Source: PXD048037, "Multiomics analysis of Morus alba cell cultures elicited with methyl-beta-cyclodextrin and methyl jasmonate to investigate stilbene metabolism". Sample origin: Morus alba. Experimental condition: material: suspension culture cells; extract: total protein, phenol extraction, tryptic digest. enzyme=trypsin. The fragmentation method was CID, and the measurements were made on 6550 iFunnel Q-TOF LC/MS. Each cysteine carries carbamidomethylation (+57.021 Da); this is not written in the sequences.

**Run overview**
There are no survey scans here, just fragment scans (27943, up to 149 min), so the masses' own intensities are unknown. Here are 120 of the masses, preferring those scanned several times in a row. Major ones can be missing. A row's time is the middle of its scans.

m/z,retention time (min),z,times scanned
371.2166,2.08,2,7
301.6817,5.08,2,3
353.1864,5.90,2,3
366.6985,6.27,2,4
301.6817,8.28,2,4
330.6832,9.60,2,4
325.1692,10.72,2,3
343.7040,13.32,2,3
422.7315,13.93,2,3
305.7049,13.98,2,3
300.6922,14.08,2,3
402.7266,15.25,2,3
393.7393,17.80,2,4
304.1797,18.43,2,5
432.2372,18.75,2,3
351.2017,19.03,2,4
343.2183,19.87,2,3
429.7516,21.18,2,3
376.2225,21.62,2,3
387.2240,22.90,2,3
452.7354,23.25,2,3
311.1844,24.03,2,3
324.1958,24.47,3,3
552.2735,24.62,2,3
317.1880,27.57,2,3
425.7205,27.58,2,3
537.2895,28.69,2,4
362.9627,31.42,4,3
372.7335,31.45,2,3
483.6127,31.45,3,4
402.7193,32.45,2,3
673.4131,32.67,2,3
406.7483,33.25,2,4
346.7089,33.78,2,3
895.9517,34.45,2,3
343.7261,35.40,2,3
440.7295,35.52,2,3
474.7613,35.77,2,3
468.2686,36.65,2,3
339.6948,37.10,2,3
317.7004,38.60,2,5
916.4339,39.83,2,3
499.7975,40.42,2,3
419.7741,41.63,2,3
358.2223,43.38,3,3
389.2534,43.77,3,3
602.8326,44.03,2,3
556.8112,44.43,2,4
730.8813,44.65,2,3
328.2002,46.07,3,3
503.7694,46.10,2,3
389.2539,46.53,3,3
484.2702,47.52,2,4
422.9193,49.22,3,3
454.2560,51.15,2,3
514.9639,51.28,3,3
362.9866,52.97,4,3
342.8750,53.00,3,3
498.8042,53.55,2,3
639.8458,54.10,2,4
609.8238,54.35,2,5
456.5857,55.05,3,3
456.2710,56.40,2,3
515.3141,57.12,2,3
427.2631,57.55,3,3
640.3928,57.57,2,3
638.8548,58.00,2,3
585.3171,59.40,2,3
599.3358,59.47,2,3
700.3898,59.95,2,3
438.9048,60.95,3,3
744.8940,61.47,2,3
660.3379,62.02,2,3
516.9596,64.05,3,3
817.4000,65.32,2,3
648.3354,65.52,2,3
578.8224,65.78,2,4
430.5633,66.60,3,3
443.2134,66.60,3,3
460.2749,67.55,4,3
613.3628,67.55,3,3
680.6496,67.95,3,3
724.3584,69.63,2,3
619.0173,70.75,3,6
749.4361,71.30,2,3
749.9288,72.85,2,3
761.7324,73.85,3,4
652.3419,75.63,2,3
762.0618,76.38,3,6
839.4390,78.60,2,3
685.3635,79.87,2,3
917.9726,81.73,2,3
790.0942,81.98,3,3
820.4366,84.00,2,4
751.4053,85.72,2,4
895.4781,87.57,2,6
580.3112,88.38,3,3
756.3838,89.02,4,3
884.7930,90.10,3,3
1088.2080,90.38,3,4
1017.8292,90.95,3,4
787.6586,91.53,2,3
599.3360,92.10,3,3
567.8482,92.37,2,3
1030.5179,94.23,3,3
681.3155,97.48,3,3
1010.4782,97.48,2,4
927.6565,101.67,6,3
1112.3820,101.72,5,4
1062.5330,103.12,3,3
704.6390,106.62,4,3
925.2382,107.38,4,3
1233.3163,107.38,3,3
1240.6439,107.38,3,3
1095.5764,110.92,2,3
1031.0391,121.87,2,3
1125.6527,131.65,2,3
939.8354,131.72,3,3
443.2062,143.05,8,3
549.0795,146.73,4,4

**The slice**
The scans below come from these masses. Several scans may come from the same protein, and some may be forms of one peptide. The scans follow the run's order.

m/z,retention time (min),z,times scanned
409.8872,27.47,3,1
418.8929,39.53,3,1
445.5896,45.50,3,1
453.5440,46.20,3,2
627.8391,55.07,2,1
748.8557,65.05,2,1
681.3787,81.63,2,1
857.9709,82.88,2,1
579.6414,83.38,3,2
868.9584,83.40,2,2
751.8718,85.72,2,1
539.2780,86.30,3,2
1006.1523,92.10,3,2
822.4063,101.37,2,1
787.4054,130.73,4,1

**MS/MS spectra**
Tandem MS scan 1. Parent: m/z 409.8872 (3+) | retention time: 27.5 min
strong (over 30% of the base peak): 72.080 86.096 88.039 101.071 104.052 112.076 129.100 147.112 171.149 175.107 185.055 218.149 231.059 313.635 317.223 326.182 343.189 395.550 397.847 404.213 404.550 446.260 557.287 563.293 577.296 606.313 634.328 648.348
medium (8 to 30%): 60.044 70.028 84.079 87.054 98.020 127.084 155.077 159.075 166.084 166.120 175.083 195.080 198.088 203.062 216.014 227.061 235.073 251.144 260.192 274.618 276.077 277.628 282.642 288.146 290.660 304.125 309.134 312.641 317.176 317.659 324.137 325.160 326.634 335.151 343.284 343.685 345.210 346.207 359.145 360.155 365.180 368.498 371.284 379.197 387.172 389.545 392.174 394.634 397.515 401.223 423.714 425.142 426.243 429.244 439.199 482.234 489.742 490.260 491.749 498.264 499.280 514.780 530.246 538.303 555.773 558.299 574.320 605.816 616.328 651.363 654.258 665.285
Sequence: SAHIK[+43.0058]AMEVAK
Reliability: highly likely, 85%
Marked peaks:
- 147.112: y1
- 218.149: y2
- 317.223: y3
- 446.260: y4
- 577.296: y5
- 648.348: y6
- 159.075: b2
- 290.660: b5 2+
- 651.363: b6
- 326.182: b6 2+
- 401.223: y7-H2O 2+
- 563.293: b5-NH3
- 634.328: b6-NH3
- 317.176: b6-H2O 2+
- 60.044: a1
- 404.213: parent-NH3 3+
- 360.155: internal MEV
- 72.080: Imm-V
- 84.079: Imm-K-NH3
- 86.096: Imm-L/I
- 104.052: Imm-M
- 404.550: parent-NH3 3+ iso1

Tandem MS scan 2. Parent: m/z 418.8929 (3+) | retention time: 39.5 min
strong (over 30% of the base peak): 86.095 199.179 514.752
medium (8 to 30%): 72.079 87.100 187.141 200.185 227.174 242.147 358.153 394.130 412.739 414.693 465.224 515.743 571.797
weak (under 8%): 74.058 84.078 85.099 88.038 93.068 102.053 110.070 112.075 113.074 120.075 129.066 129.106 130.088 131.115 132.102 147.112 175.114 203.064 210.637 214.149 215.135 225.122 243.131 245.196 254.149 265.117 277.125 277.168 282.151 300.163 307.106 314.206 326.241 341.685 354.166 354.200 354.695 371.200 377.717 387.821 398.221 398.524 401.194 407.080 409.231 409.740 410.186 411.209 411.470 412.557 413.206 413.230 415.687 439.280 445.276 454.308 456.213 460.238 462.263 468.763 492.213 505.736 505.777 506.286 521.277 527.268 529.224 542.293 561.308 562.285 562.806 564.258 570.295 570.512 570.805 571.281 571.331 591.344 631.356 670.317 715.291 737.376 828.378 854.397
Sequence: LLVTLGEHGCR
Reliability: highly likely, 95%
Marked peaks:
- 529.224: y4
- 265.117: y4 2+
- 715.291: y6
- 358.153: y6 2+
- 828.378: y7
- 414.693: y7 2+
- 465.224: y8 2+
- 514.752: y9 2+
- 227.174: b2
- 326.241: b3
- 456.213: y8-H2O 2+
- 505.736: y9-H2O 2+
- 562.285: y10-H2O 2+
- 199.179: a2
- 314.206: internal LVT
- 72.079: Imm-V
- 86.095: Imm-L/I
- 110.070: Imm-H
- 87.100: Imm-L/I iso1

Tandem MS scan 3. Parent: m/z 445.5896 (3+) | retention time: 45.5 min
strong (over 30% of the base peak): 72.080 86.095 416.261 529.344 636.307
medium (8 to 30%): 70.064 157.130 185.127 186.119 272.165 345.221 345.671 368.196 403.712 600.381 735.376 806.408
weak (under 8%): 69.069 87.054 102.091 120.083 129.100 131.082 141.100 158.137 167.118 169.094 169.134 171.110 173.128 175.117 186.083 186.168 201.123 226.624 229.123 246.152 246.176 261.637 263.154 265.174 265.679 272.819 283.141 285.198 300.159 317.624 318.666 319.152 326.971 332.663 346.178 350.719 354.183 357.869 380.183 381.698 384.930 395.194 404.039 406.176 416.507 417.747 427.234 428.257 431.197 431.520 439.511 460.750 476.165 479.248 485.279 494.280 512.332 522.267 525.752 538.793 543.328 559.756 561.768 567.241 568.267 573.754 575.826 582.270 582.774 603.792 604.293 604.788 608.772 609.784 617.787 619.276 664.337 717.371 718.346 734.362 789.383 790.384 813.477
Sequence: APGGAPANVAIAVAR
Reliability: almost certain, 99%
Marked peaks:
- 175.117: y1
- 246.152: y2
- 345.221: y3
- 416.261: y4
- 529.344: y5
- 265.174: y5 2+
- 600.381: y6
- 283.141: b4
- 354.183: b5
- 522.267: b7
- 636.307: b8
- 735.376: b9
- 806.408: b10
- 619.276: b8-NH3
- 717.371: b9-H2O
- 718.346: b9-NH3
- 789.383: b10-NH3
- 141.100: a2
- 185.127: internal AI
- 70.064: Imm-P
- 72.080: Imm-V
- 86.095: Imm-L/I
- 87.054: Imm-N

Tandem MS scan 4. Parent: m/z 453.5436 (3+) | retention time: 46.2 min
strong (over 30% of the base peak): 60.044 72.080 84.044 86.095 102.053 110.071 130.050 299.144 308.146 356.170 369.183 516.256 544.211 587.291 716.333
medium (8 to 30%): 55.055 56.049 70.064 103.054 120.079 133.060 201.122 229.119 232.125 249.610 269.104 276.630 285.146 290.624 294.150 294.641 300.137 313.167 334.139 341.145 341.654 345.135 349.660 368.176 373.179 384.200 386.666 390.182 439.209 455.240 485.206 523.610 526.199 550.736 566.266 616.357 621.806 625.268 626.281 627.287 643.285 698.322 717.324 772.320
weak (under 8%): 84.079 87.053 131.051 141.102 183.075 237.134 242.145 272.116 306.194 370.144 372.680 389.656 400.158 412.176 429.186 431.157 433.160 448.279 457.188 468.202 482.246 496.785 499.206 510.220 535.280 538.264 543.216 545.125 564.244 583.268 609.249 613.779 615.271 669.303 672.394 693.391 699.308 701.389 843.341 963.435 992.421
Sequence: DFHGSVEAFHVN
Reliability: almost certain, 99%
Marked peaks:
- 133.060: y1
- 232.125: y2
- 369.183: y3
- 516.256: y4
- 587.291: y5
- 294.150: y5 2+
- 716.333: y6
- 400.158: b3
- 457.188: b4
- 544.211: b5
- 643.285: b6
- 772.320: b7
- 386.666: b7 2+
- 843.341: b8
- 564.244: b10 2+
- 613.779: b11 2+
- 698.322: y6-H2O
- 699.308: y6-NH3
- 349.660: y6-H2O 2+
- 526.199: b5-H2O
- 625.268: b6-H2O
- 429.186: a4
- 356.170: internal AFH
- 384.200: internal FHV
- 455.240: internal AFHV
- 60.044: Imm-S
- 72.080: Imm-V
- 84.044: Imm-E-H2O
- 87.053: Imm-N
- 102.053: Imm-E
- 110.071: Imm-H
- 120.079: Imm-F

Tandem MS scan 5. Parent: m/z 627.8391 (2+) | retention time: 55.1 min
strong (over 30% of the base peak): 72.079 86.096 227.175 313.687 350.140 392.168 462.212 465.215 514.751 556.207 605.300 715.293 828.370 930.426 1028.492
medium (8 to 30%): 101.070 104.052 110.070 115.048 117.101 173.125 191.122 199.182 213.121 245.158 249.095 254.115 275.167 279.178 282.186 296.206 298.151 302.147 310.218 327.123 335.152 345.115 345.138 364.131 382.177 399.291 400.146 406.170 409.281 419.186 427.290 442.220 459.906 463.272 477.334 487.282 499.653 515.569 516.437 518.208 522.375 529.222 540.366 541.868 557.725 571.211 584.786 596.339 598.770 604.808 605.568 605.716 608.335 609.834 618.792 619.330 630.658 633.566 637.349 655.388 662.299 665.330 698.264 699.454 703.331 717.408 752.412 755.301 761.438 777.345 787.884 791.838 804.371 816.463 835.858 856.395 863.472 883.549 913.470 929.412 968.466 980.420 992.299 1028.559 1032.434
Same neutral mass as scan 2, at another charge, but 16 min later. Recurring here: that scan's b2, y4, y6, y7, y8 2+ and y9 2+.
Sequence: LLVTLGEHGCR
Reliability: almost certain, 99%
Marked peaks:
- 335.152: y2
- 392.168: y3
- 529.222: y4
- 715.293: y6
- 828.370: y7
- 929.412: y8
- 465.215: y8 2+
- 1028.492: y9
- 514.751: y9 2+
- 227.175: b2
- 427.290: b4
- 540.366: b5
- 698.264: y6-NH3
- 409.281: b4-H2O
- 522.375: b5-H2O
- 199.182: a2
- 619.330: parent-NH3 2+
- 72.079: Imm-V
- 86.096: Imm-L/I
- 110.070: Imm-H

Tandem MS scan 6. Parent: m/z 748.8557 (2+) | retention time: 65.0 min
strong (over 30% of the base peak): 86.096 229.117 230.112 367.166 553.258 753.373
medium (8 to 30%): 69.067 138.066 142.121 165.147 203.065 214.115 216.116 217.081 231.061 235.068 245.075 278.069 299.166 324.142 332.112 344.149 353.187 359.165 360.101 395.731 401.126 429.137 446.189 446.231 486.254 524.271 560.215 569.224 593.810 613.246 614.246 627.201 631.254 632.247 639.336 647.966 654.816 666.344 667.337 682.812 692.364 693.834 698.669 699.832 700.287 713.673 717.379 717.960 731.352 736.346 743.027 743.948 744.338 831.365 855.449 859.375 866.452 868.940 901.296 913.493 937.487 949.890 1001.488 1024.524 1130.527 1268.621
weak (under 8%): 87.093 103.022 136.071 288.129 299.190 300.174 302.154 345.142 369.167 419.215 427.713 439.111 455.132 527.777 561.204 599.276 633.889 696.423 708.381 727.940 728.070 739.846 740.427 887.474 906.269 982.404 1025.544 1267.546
Sequence: IDDESALSLWHPN
Reliability: almost certain, 99%
Marked peaks:
- 230.112: y2
- 367.166: y3
- 553.258: y4
- 666.344: y5
- 753.373: y6
- 866.452: y7
- 937.487: y8
- 1024.524: y9
- 229.117: b2
- 344.149: b3
- 560.215: b5
- 631.254: b6
- 744.338: b7
- 831.365: b8
- 1130.527: b10
- 736.346: y6-NH3
- 613.246: b6-H2O
- 739.846: parent-H2O 2+
- 360.101: internal DDE
- 86.096: Imm-L/I

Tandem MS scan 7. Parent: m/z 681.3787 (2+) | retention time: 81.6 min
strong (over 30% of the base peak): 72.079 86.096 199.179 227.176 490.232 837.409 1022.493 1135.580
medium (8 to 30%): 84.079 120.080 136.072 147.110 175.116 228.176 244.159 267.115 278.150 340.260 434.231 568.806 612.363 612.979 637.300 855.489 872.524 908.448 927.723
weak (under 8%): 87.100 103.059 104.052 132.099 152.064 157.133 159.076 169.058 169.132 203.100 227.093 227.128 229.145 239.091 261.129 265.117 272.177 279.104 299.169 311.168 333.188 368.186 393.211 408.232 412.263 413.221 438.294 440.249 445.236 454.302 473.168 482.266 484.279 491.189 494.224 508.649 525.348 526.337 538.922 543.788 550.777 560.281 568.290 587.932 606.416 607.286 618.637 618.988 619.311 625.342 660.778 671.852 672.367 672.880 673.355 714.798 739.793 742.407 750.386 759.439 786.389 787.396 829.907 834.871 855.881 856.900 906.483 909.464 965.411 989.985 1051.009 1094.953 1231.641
Sequence: LILNASLFPDMK
Reliability: almost certain, 99%
Marked peaks:
- 147.110: y1
- 278.150: y2
- 490.232: y4
- 637.300: y5
- 750.386: y6
- 837.409: y7
- 908.448: y8
- 1022.493: y9
- 1135.580: y10
- 568.290: y10 2+
- 227.176: b2
- 340.260: b3
- 454.302: b4
- 525.348: b5
- 612.363: b6
- 872.524: b8
- 261.129: y2-NH3
- 1231.641: y11-NH3
- 855.489: b8-NH3
- 199.179: a2
- 672.367: parent-H2O 2+
- 159.076: internal AS
- 299.169: internal LNA
- 84.079: Imm-K-NH3
- 86.096: Imm-L/I
- 104.052: Imm-M
- 120.080: Imm-F
- 87.100: Imm-L/I iso1

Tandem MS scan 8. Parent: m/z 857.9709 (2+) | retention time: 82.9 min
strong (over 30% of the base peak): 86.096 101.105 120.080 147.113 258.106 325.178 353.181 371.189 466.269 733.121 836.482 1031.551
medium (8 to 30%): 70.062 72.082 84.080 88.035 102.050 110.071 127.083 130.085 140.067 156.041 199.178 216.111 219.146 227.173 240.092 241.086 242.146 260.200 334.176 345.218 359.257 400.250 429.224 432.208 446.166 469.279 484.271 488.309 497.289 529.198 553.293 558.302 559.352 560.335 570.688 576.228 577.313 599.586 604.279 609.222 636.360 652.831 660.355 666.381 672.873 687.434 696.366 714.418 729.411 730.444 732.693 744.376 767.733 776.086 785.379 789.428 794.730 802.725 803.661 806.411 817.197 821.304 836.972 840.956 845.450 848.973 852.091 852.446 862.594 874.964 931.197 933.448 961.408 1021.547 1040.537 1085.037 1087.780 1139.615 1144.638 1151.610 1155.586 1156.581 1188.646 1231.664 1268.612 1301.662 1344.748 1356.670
Sequence: EQILSIWDK[+43.0058]AEVIK
Reliability: highly likely, 85%
Marked peaks:
- 147.113: y1
- 260.200: y2
- 488.309: y4
- 559.352: y5
- 730.444: y6
- 1031.551: y8
- 1144.638: y9
- 1231.664: y10
- 1344.748: y11
- 672.873: y11 2+
- 729.411: y12 2+
- 258.106: b2
- 371.189: b3
- 484.271: b4
- 1156.581: b9
- 1356.670: b11
- 130.085: y1-NH3
- 241.086: b2-NH3
- 353.181: b3-H2O
- 466.269: b4-H2O
- 553.293: b5-H2O
- 666.381: b6-H2O
- 852.446: b7-H2O
- 848.973: parent-H2O 2+
- 72.082: Imm-V
- 84.080: Imm-K-NH3
- 86.096: Imm-L/I

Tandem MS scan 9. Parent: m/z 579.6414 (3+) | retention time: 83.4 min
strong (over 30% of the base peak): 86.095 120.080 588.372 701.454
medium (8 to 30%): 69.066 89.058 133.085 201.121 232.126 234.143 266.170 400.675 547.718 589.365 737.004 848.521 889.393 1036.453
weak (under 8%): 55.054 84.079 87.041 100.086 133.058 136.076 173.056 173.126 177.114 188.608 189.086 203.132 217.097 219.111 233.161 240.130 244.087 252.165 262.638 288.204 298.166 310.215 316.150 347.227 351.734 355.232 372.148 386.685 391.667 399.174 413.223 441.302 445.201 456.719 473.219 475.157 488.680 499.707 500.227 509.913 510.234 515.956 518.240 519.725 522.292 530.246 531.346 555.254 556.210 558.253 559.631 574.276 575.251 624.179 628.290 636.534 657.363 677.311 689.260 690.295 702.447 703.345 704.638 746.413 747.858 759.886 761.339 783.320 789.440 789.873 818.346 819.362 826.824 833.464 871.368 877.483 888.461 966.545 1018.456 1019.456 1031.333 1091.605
Sequence: TVDTTGAGDAFIGALLSK
Reliability: almost certain, 99%
Marked peaks:
- 234.143: y2
- 347.227: y3
- 531.346: y5
- 588.372: y6
- 701.454: y7
- 848.521: y8
- 1091.605: y11
- 201.121: b2
- 316.150: b3
- 518.240: b5
- 818.346: b9
- 889.393: b10
- 1036.453: b11
- 759.886: y16-H2O 2+
- 500.227: b5-H2O
- 628.290: b7-H2O
- 871.368: b10-H2O
- 1018.456: b11-H2O
- 173.126: a2
- 173.056: internal GD
- 219.111: internal AF
- 355.232: internal IGAL
- 86.095: Imm-L/I
- 120.080: Imm-F

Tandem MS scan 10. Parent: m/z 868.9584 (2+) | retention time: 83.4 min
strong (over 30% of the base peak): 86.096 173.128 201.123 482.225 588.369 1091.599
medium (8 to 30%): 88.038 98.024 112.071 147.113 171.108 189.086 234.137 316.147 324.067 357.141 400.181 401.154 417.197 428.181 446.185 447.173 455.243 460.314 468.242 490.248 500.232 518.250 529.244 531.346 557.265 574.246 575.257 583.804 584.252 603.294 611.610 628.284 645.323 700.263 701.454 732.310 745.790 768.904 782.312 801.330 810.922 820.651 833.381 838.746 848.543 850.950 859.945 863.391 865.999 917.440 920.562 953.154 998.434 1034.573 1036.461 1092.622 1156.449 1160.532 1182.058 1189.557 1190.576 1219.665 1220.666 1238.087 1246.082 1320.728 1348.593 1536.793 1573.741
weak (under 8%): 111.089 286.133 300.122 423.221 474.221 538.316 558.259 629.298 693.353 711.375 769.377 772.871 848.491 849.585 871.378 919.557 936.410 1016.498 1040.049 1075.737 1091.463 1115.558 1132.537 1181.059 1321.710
The same neutral mass as scan 9, at another charge and at about the same time. The peaks in common include that scan's b2, b3, b5, b11, y5, y6, y7 and y11.
Sequence: TVDTTGAGDAFIGALLSK
Reliability: almost certain, 99%
Marked peaks:
- 147.113: y1
- 460.314: y4
- 531.346: y5
- 588.369: y6
- 701.454: y7
- 919.557: y9
- 1034.573: y10
- 1091.599: y11
- 1219.665: y13
- 1320.728: y14
- 711.375: y15 2+
- 1536.793: y16
- 768.904: y16 2+
- 201.123: b2
- 316.147: b3
- 417.197: b4
- 518.250: b5
- 575.257: b6
- 1036.461: b11
- 500.232: b5-H2O
- 557.265: b6-H2O
- 628.284: b7-H2O
- 871.378: b10-H2O
- 173.128: a2
- 490.248: a5
- 859.945: parent-H2O 2+
- 86.096: Imm-L/I
- 88.038: Imm-D
- 1220.666: y13 iso1

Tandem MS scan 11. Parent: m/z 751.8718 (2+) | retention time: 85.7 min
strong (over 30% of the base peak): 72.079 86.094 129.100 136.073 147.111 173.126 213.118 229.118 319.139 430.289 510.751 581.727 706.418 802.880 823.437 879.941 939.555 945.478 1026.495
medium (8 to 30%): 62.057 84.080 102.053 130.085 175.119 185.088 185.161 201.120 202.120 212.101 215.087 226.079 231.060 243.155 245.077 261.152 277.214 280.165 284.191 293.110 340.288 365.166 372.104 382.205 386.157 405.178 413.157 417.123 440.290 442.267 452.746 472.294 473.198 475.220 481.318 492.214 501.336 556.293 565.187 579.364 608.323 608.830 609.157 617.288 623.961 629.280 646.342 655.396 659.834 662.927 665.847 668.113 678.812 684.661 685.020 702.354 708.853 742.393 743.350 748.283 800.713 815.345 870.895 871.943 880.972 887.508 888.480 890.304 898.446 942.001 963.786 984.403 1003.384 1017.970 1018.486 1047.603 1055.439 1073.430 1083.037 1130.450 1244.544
Sequence: GDDEFGHMLAGILK
Reliability: more likely than not, 65%
Marked peaks:
- 147.111: y1
- 501.336: y5
- 608.323: y11 2+
- 665.847: y12 2+
- 417.123: b4
- 1073.430: b10
- 1130.450: b11
- 678.812: b13 2+
- 130.085: y1-NH3
- 743.350: parent-NH3 2+
- 84.080: Imm-K-NH3
- 86.094: Imm-L/I
- 608.830: y11 2+ iso1

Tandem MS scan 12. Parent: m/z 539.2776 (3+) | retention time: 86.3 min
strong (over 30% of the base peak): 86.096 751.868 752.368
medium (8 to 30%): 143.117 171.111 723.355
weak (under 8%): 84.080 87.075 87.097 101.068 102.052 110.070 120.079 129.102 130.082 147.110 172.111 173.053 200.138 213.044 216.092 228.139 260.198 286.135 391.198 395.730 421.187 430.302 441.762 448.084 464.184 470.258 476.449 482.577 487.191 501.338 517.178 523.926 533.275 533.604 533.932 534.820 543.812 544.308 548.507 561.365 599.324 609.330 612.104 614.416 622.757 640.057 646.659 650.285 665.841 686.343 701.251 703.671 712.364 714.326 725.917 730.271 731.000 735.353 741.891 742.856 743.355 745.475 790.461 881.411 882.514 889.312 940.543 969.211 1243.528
Sequence: LGDDEFGHMLAGILK
Reliability: almost certain, 99%
Marked peaks:
- 147.110: y1
- 260.198: y2
- 430.302: y4
- 501.338: y5
- 614.416: y6
- 745.475: y7
- 882.514: y8
- 441.762: y8 2+
- 543.812: y10 2+
- 665.841: y12 2+
- 723.355: y13 2+
- 751.868: y14 2+
- 171.111: b2
- 286.135: b3
- 1243.528: b12
- 735.353: b14 2+
- 129.102: y1-H2O
- 599.324: y11-H2O 2+
- 742.856: y14-H2O 2+
- 743.355: y14-NH3 2+
- 143.117: a2
- 533.275: parent-H2O 3+
- 533.604: parent-NH3 3+
- 173.053: internal GD
- 84.080: Imm-K-NH3
- 86.096: Imm-L/I
- 110.070: Imm-H
- 120.079: Imm-F
- 544.308: y10 2+ iso1
- 752.368: y14 2+ iso1

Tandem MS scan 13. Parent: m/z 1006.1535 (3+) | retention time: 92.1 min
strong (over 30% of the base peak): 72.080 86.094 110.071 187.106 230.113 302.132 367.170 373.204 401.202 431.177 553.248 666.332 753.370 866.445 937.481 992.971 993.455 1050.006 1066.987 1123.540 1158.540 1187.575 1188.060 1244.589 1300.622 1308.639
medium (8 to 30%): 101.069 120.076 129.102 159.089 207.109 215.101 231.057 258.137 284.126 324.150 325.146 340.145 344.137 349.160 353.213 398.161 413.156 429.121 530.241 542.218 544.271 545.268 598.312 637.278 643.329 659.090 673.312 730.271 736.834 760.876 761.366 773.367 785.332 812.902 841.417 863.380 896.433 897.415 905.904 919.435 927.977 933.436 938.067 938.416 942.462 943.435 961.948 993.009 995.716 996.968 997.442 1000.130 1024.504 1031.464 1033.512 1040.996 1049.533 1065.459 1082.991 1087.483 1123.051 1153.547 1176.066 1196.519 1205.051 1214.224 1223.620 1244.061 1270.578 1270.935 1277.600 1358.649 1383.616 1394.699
Against scan 6, the neutral mass is about 1519.74 Da heavier. Recurring here: scan 6's y2, y3, y4, y5, y6, y7, y8 and y9.
Sequence: VSDVELEFLTGSDKIDDESALSLWHPN
Reliability: almost certain, 99%
Marked peaks:
- 230.113: y2
- 367.170: y3
- 553.248: y4
- 666.332: y5
- 753.370: y6
- 866.445: y7
- 937.481: y8
- 1024.504: y9
- 1153.547: y10
- 1383.616: y12
- 812.902: y14 2+
- 992.971: y18 2+
- 1123.051: y20 2+
- 1187.575: y21 2+
- 1308.639: y23 2+
- 187.106: b2
- 302.132: b3
- 401.202: b4
- 530.241: b5
- 643.329: b6
- 919.435: b8
- 760.876: b14 2+
- 996.968: b18 2+
- 1176.066: b22 2+
- 349.160: y3-H2O
- 933.436: y17-H2O 2+
- 1040.996: y19-NH3 2+
- 284.126: b3-H2O
- 1031.464: b19-H2O 2+
- 1066.987: b20-H2O 2+
- 1123.540: b21-H2O 2+
- 1223.620: b23-H2O 2+
- 373.204: a4
- 1000.130: parent-H2O 3+
- 215.101: internal DV
- 431.177: internal SDVE
- 72.080: Imm-V
- 86.094: Imm-L/I
- 110.071: Imm-H
- 159.089: Imm-W

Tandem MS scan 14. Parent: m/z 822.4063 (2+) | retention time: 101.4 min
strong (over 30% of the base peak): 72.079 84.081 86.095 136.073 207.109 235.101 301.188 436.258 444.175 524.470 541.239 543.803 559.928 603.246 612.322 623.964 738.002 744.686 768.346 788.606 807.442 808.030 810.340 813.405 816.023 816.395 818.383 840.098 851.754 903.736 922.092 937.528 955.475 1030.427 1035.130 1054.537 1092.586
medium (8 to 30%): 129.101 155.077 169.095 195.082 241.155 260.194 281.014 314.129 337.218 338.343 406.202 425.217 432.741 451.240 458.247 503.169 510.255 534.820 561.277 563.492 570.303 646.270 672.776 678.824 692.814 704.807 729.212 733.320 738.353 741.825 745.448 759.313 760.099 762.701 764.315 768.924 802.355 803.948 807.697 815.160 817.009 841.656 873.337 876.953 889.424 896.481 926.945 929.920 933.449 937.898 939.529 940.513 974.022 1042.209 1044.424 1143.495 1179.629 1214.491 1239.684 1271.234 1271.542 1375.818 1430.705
Sequence: none found

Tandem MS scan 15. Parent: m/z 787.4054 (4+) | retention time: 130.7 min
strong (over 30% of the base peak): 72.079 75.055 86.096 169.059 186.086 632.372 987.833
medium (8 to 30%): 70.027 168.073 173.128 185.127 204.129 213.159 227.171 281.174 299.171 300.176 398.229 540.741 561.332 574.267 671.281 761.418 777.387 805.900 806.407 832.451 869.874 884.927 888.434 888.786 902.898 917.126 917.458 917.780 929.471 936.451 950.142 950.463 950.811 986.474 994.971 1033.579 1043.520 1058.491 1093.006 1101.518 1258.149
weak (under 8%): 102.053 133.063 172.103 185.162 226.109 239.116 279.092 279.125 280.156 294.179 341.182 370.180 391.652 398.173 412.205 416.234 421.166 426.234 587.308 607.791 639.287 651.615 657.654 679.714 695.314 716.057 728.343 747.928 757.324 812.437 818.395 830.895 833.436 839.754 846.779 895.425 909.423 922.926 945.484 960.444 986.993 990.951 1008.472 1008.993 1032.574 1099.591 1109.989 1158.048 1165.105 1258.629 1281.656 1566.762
Sequence: GQIVSFGEMLIDFVPTVSGVSLAEAPGFLK plus a calcium ion in place of two protons (+37.947 Da), site not determined
Reliability: about even, 40%
Marked peaks:
- 561.332: y5
- 281.174: y5 2+
- 632.372: y6
- 761.418: y7
- 832.451: y8
- 1032.574: y10
- 986.474: y19 2+
- 1099.591: y21 2+
- 1165.105: y22 2+
- 1258.149: y24 2+
- 186.086: b2
- 299.171: b3
- 818.395: b8
- 169.059: b2-NH3
- 72.079: Imm-V
- 86.096: Imm-L/I

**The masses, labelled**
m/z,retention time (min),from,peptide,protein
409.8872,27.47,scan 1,SAHIK[+43.0058]AMEVAK,fructokinase (W9RP12)
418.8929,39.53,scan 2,LLVTLGEHGCR,fructokinase (W9RP12)
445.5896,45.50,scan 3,APGGAPANVAIAVAR,fructokinase (W9RP12)
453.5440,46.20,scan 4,DFHGSVEAFHVN,fructokinase (W9RP12)
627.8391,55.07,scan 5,LLVTLGEHGCR,fructokinase (W9RP12)
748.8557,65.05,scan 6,IDDESALSLWHPN,fructokinase (W9RP12)
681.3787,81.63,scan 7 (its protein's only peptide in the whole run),LILNASLFPDMK,Ran-specific GTPase-activating protein 2 (W9S4T9) (rests on one peptide)
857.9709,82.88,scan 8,EQILSIWDK[+43.0058]AEVIK,fructokinase (W9RP12)
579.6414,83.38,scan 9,TVDTTGAGDAFIGALLSK,fructokinase (W9RP12)
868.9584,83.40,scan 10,TVDTTGAGDAFIGALLSK,fructokinase (W9RP12)
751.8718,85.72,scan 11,GDDEFGHMLAGILK (uncertain),"fructokinase (W9RP12), if the peptide is right"
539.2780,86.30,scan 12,LGDDEFGHMLAGILK,fructokinase (W9RP12)
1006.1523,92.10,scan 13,VSDVELEFLTGSDKIDDESALSLWHPN,fructokinase (W9RP12)
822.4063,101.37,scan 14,unknown,-
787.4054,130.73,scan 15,"GQIVSFGEMLIDFVPTVSGVSLAEAPGFLK plus a calcium ion in place of two protons (+37.947 Da), site not determined (only a guess)","fructokinase (W9RP12), if the peptide is right"

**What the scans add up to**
- Scans 1, 2, 3, 4, 5, 6, 8, 9, 10, 12 and 13: 9 peptides of fructokinase (L484_003616, W9RP12, Morus notabilis). These scans cover residues 42-56, 67-81, 155-165, 190-230, 234-244 and 249-278 of its 330 residues. Scans 11 and 15 may belong here too.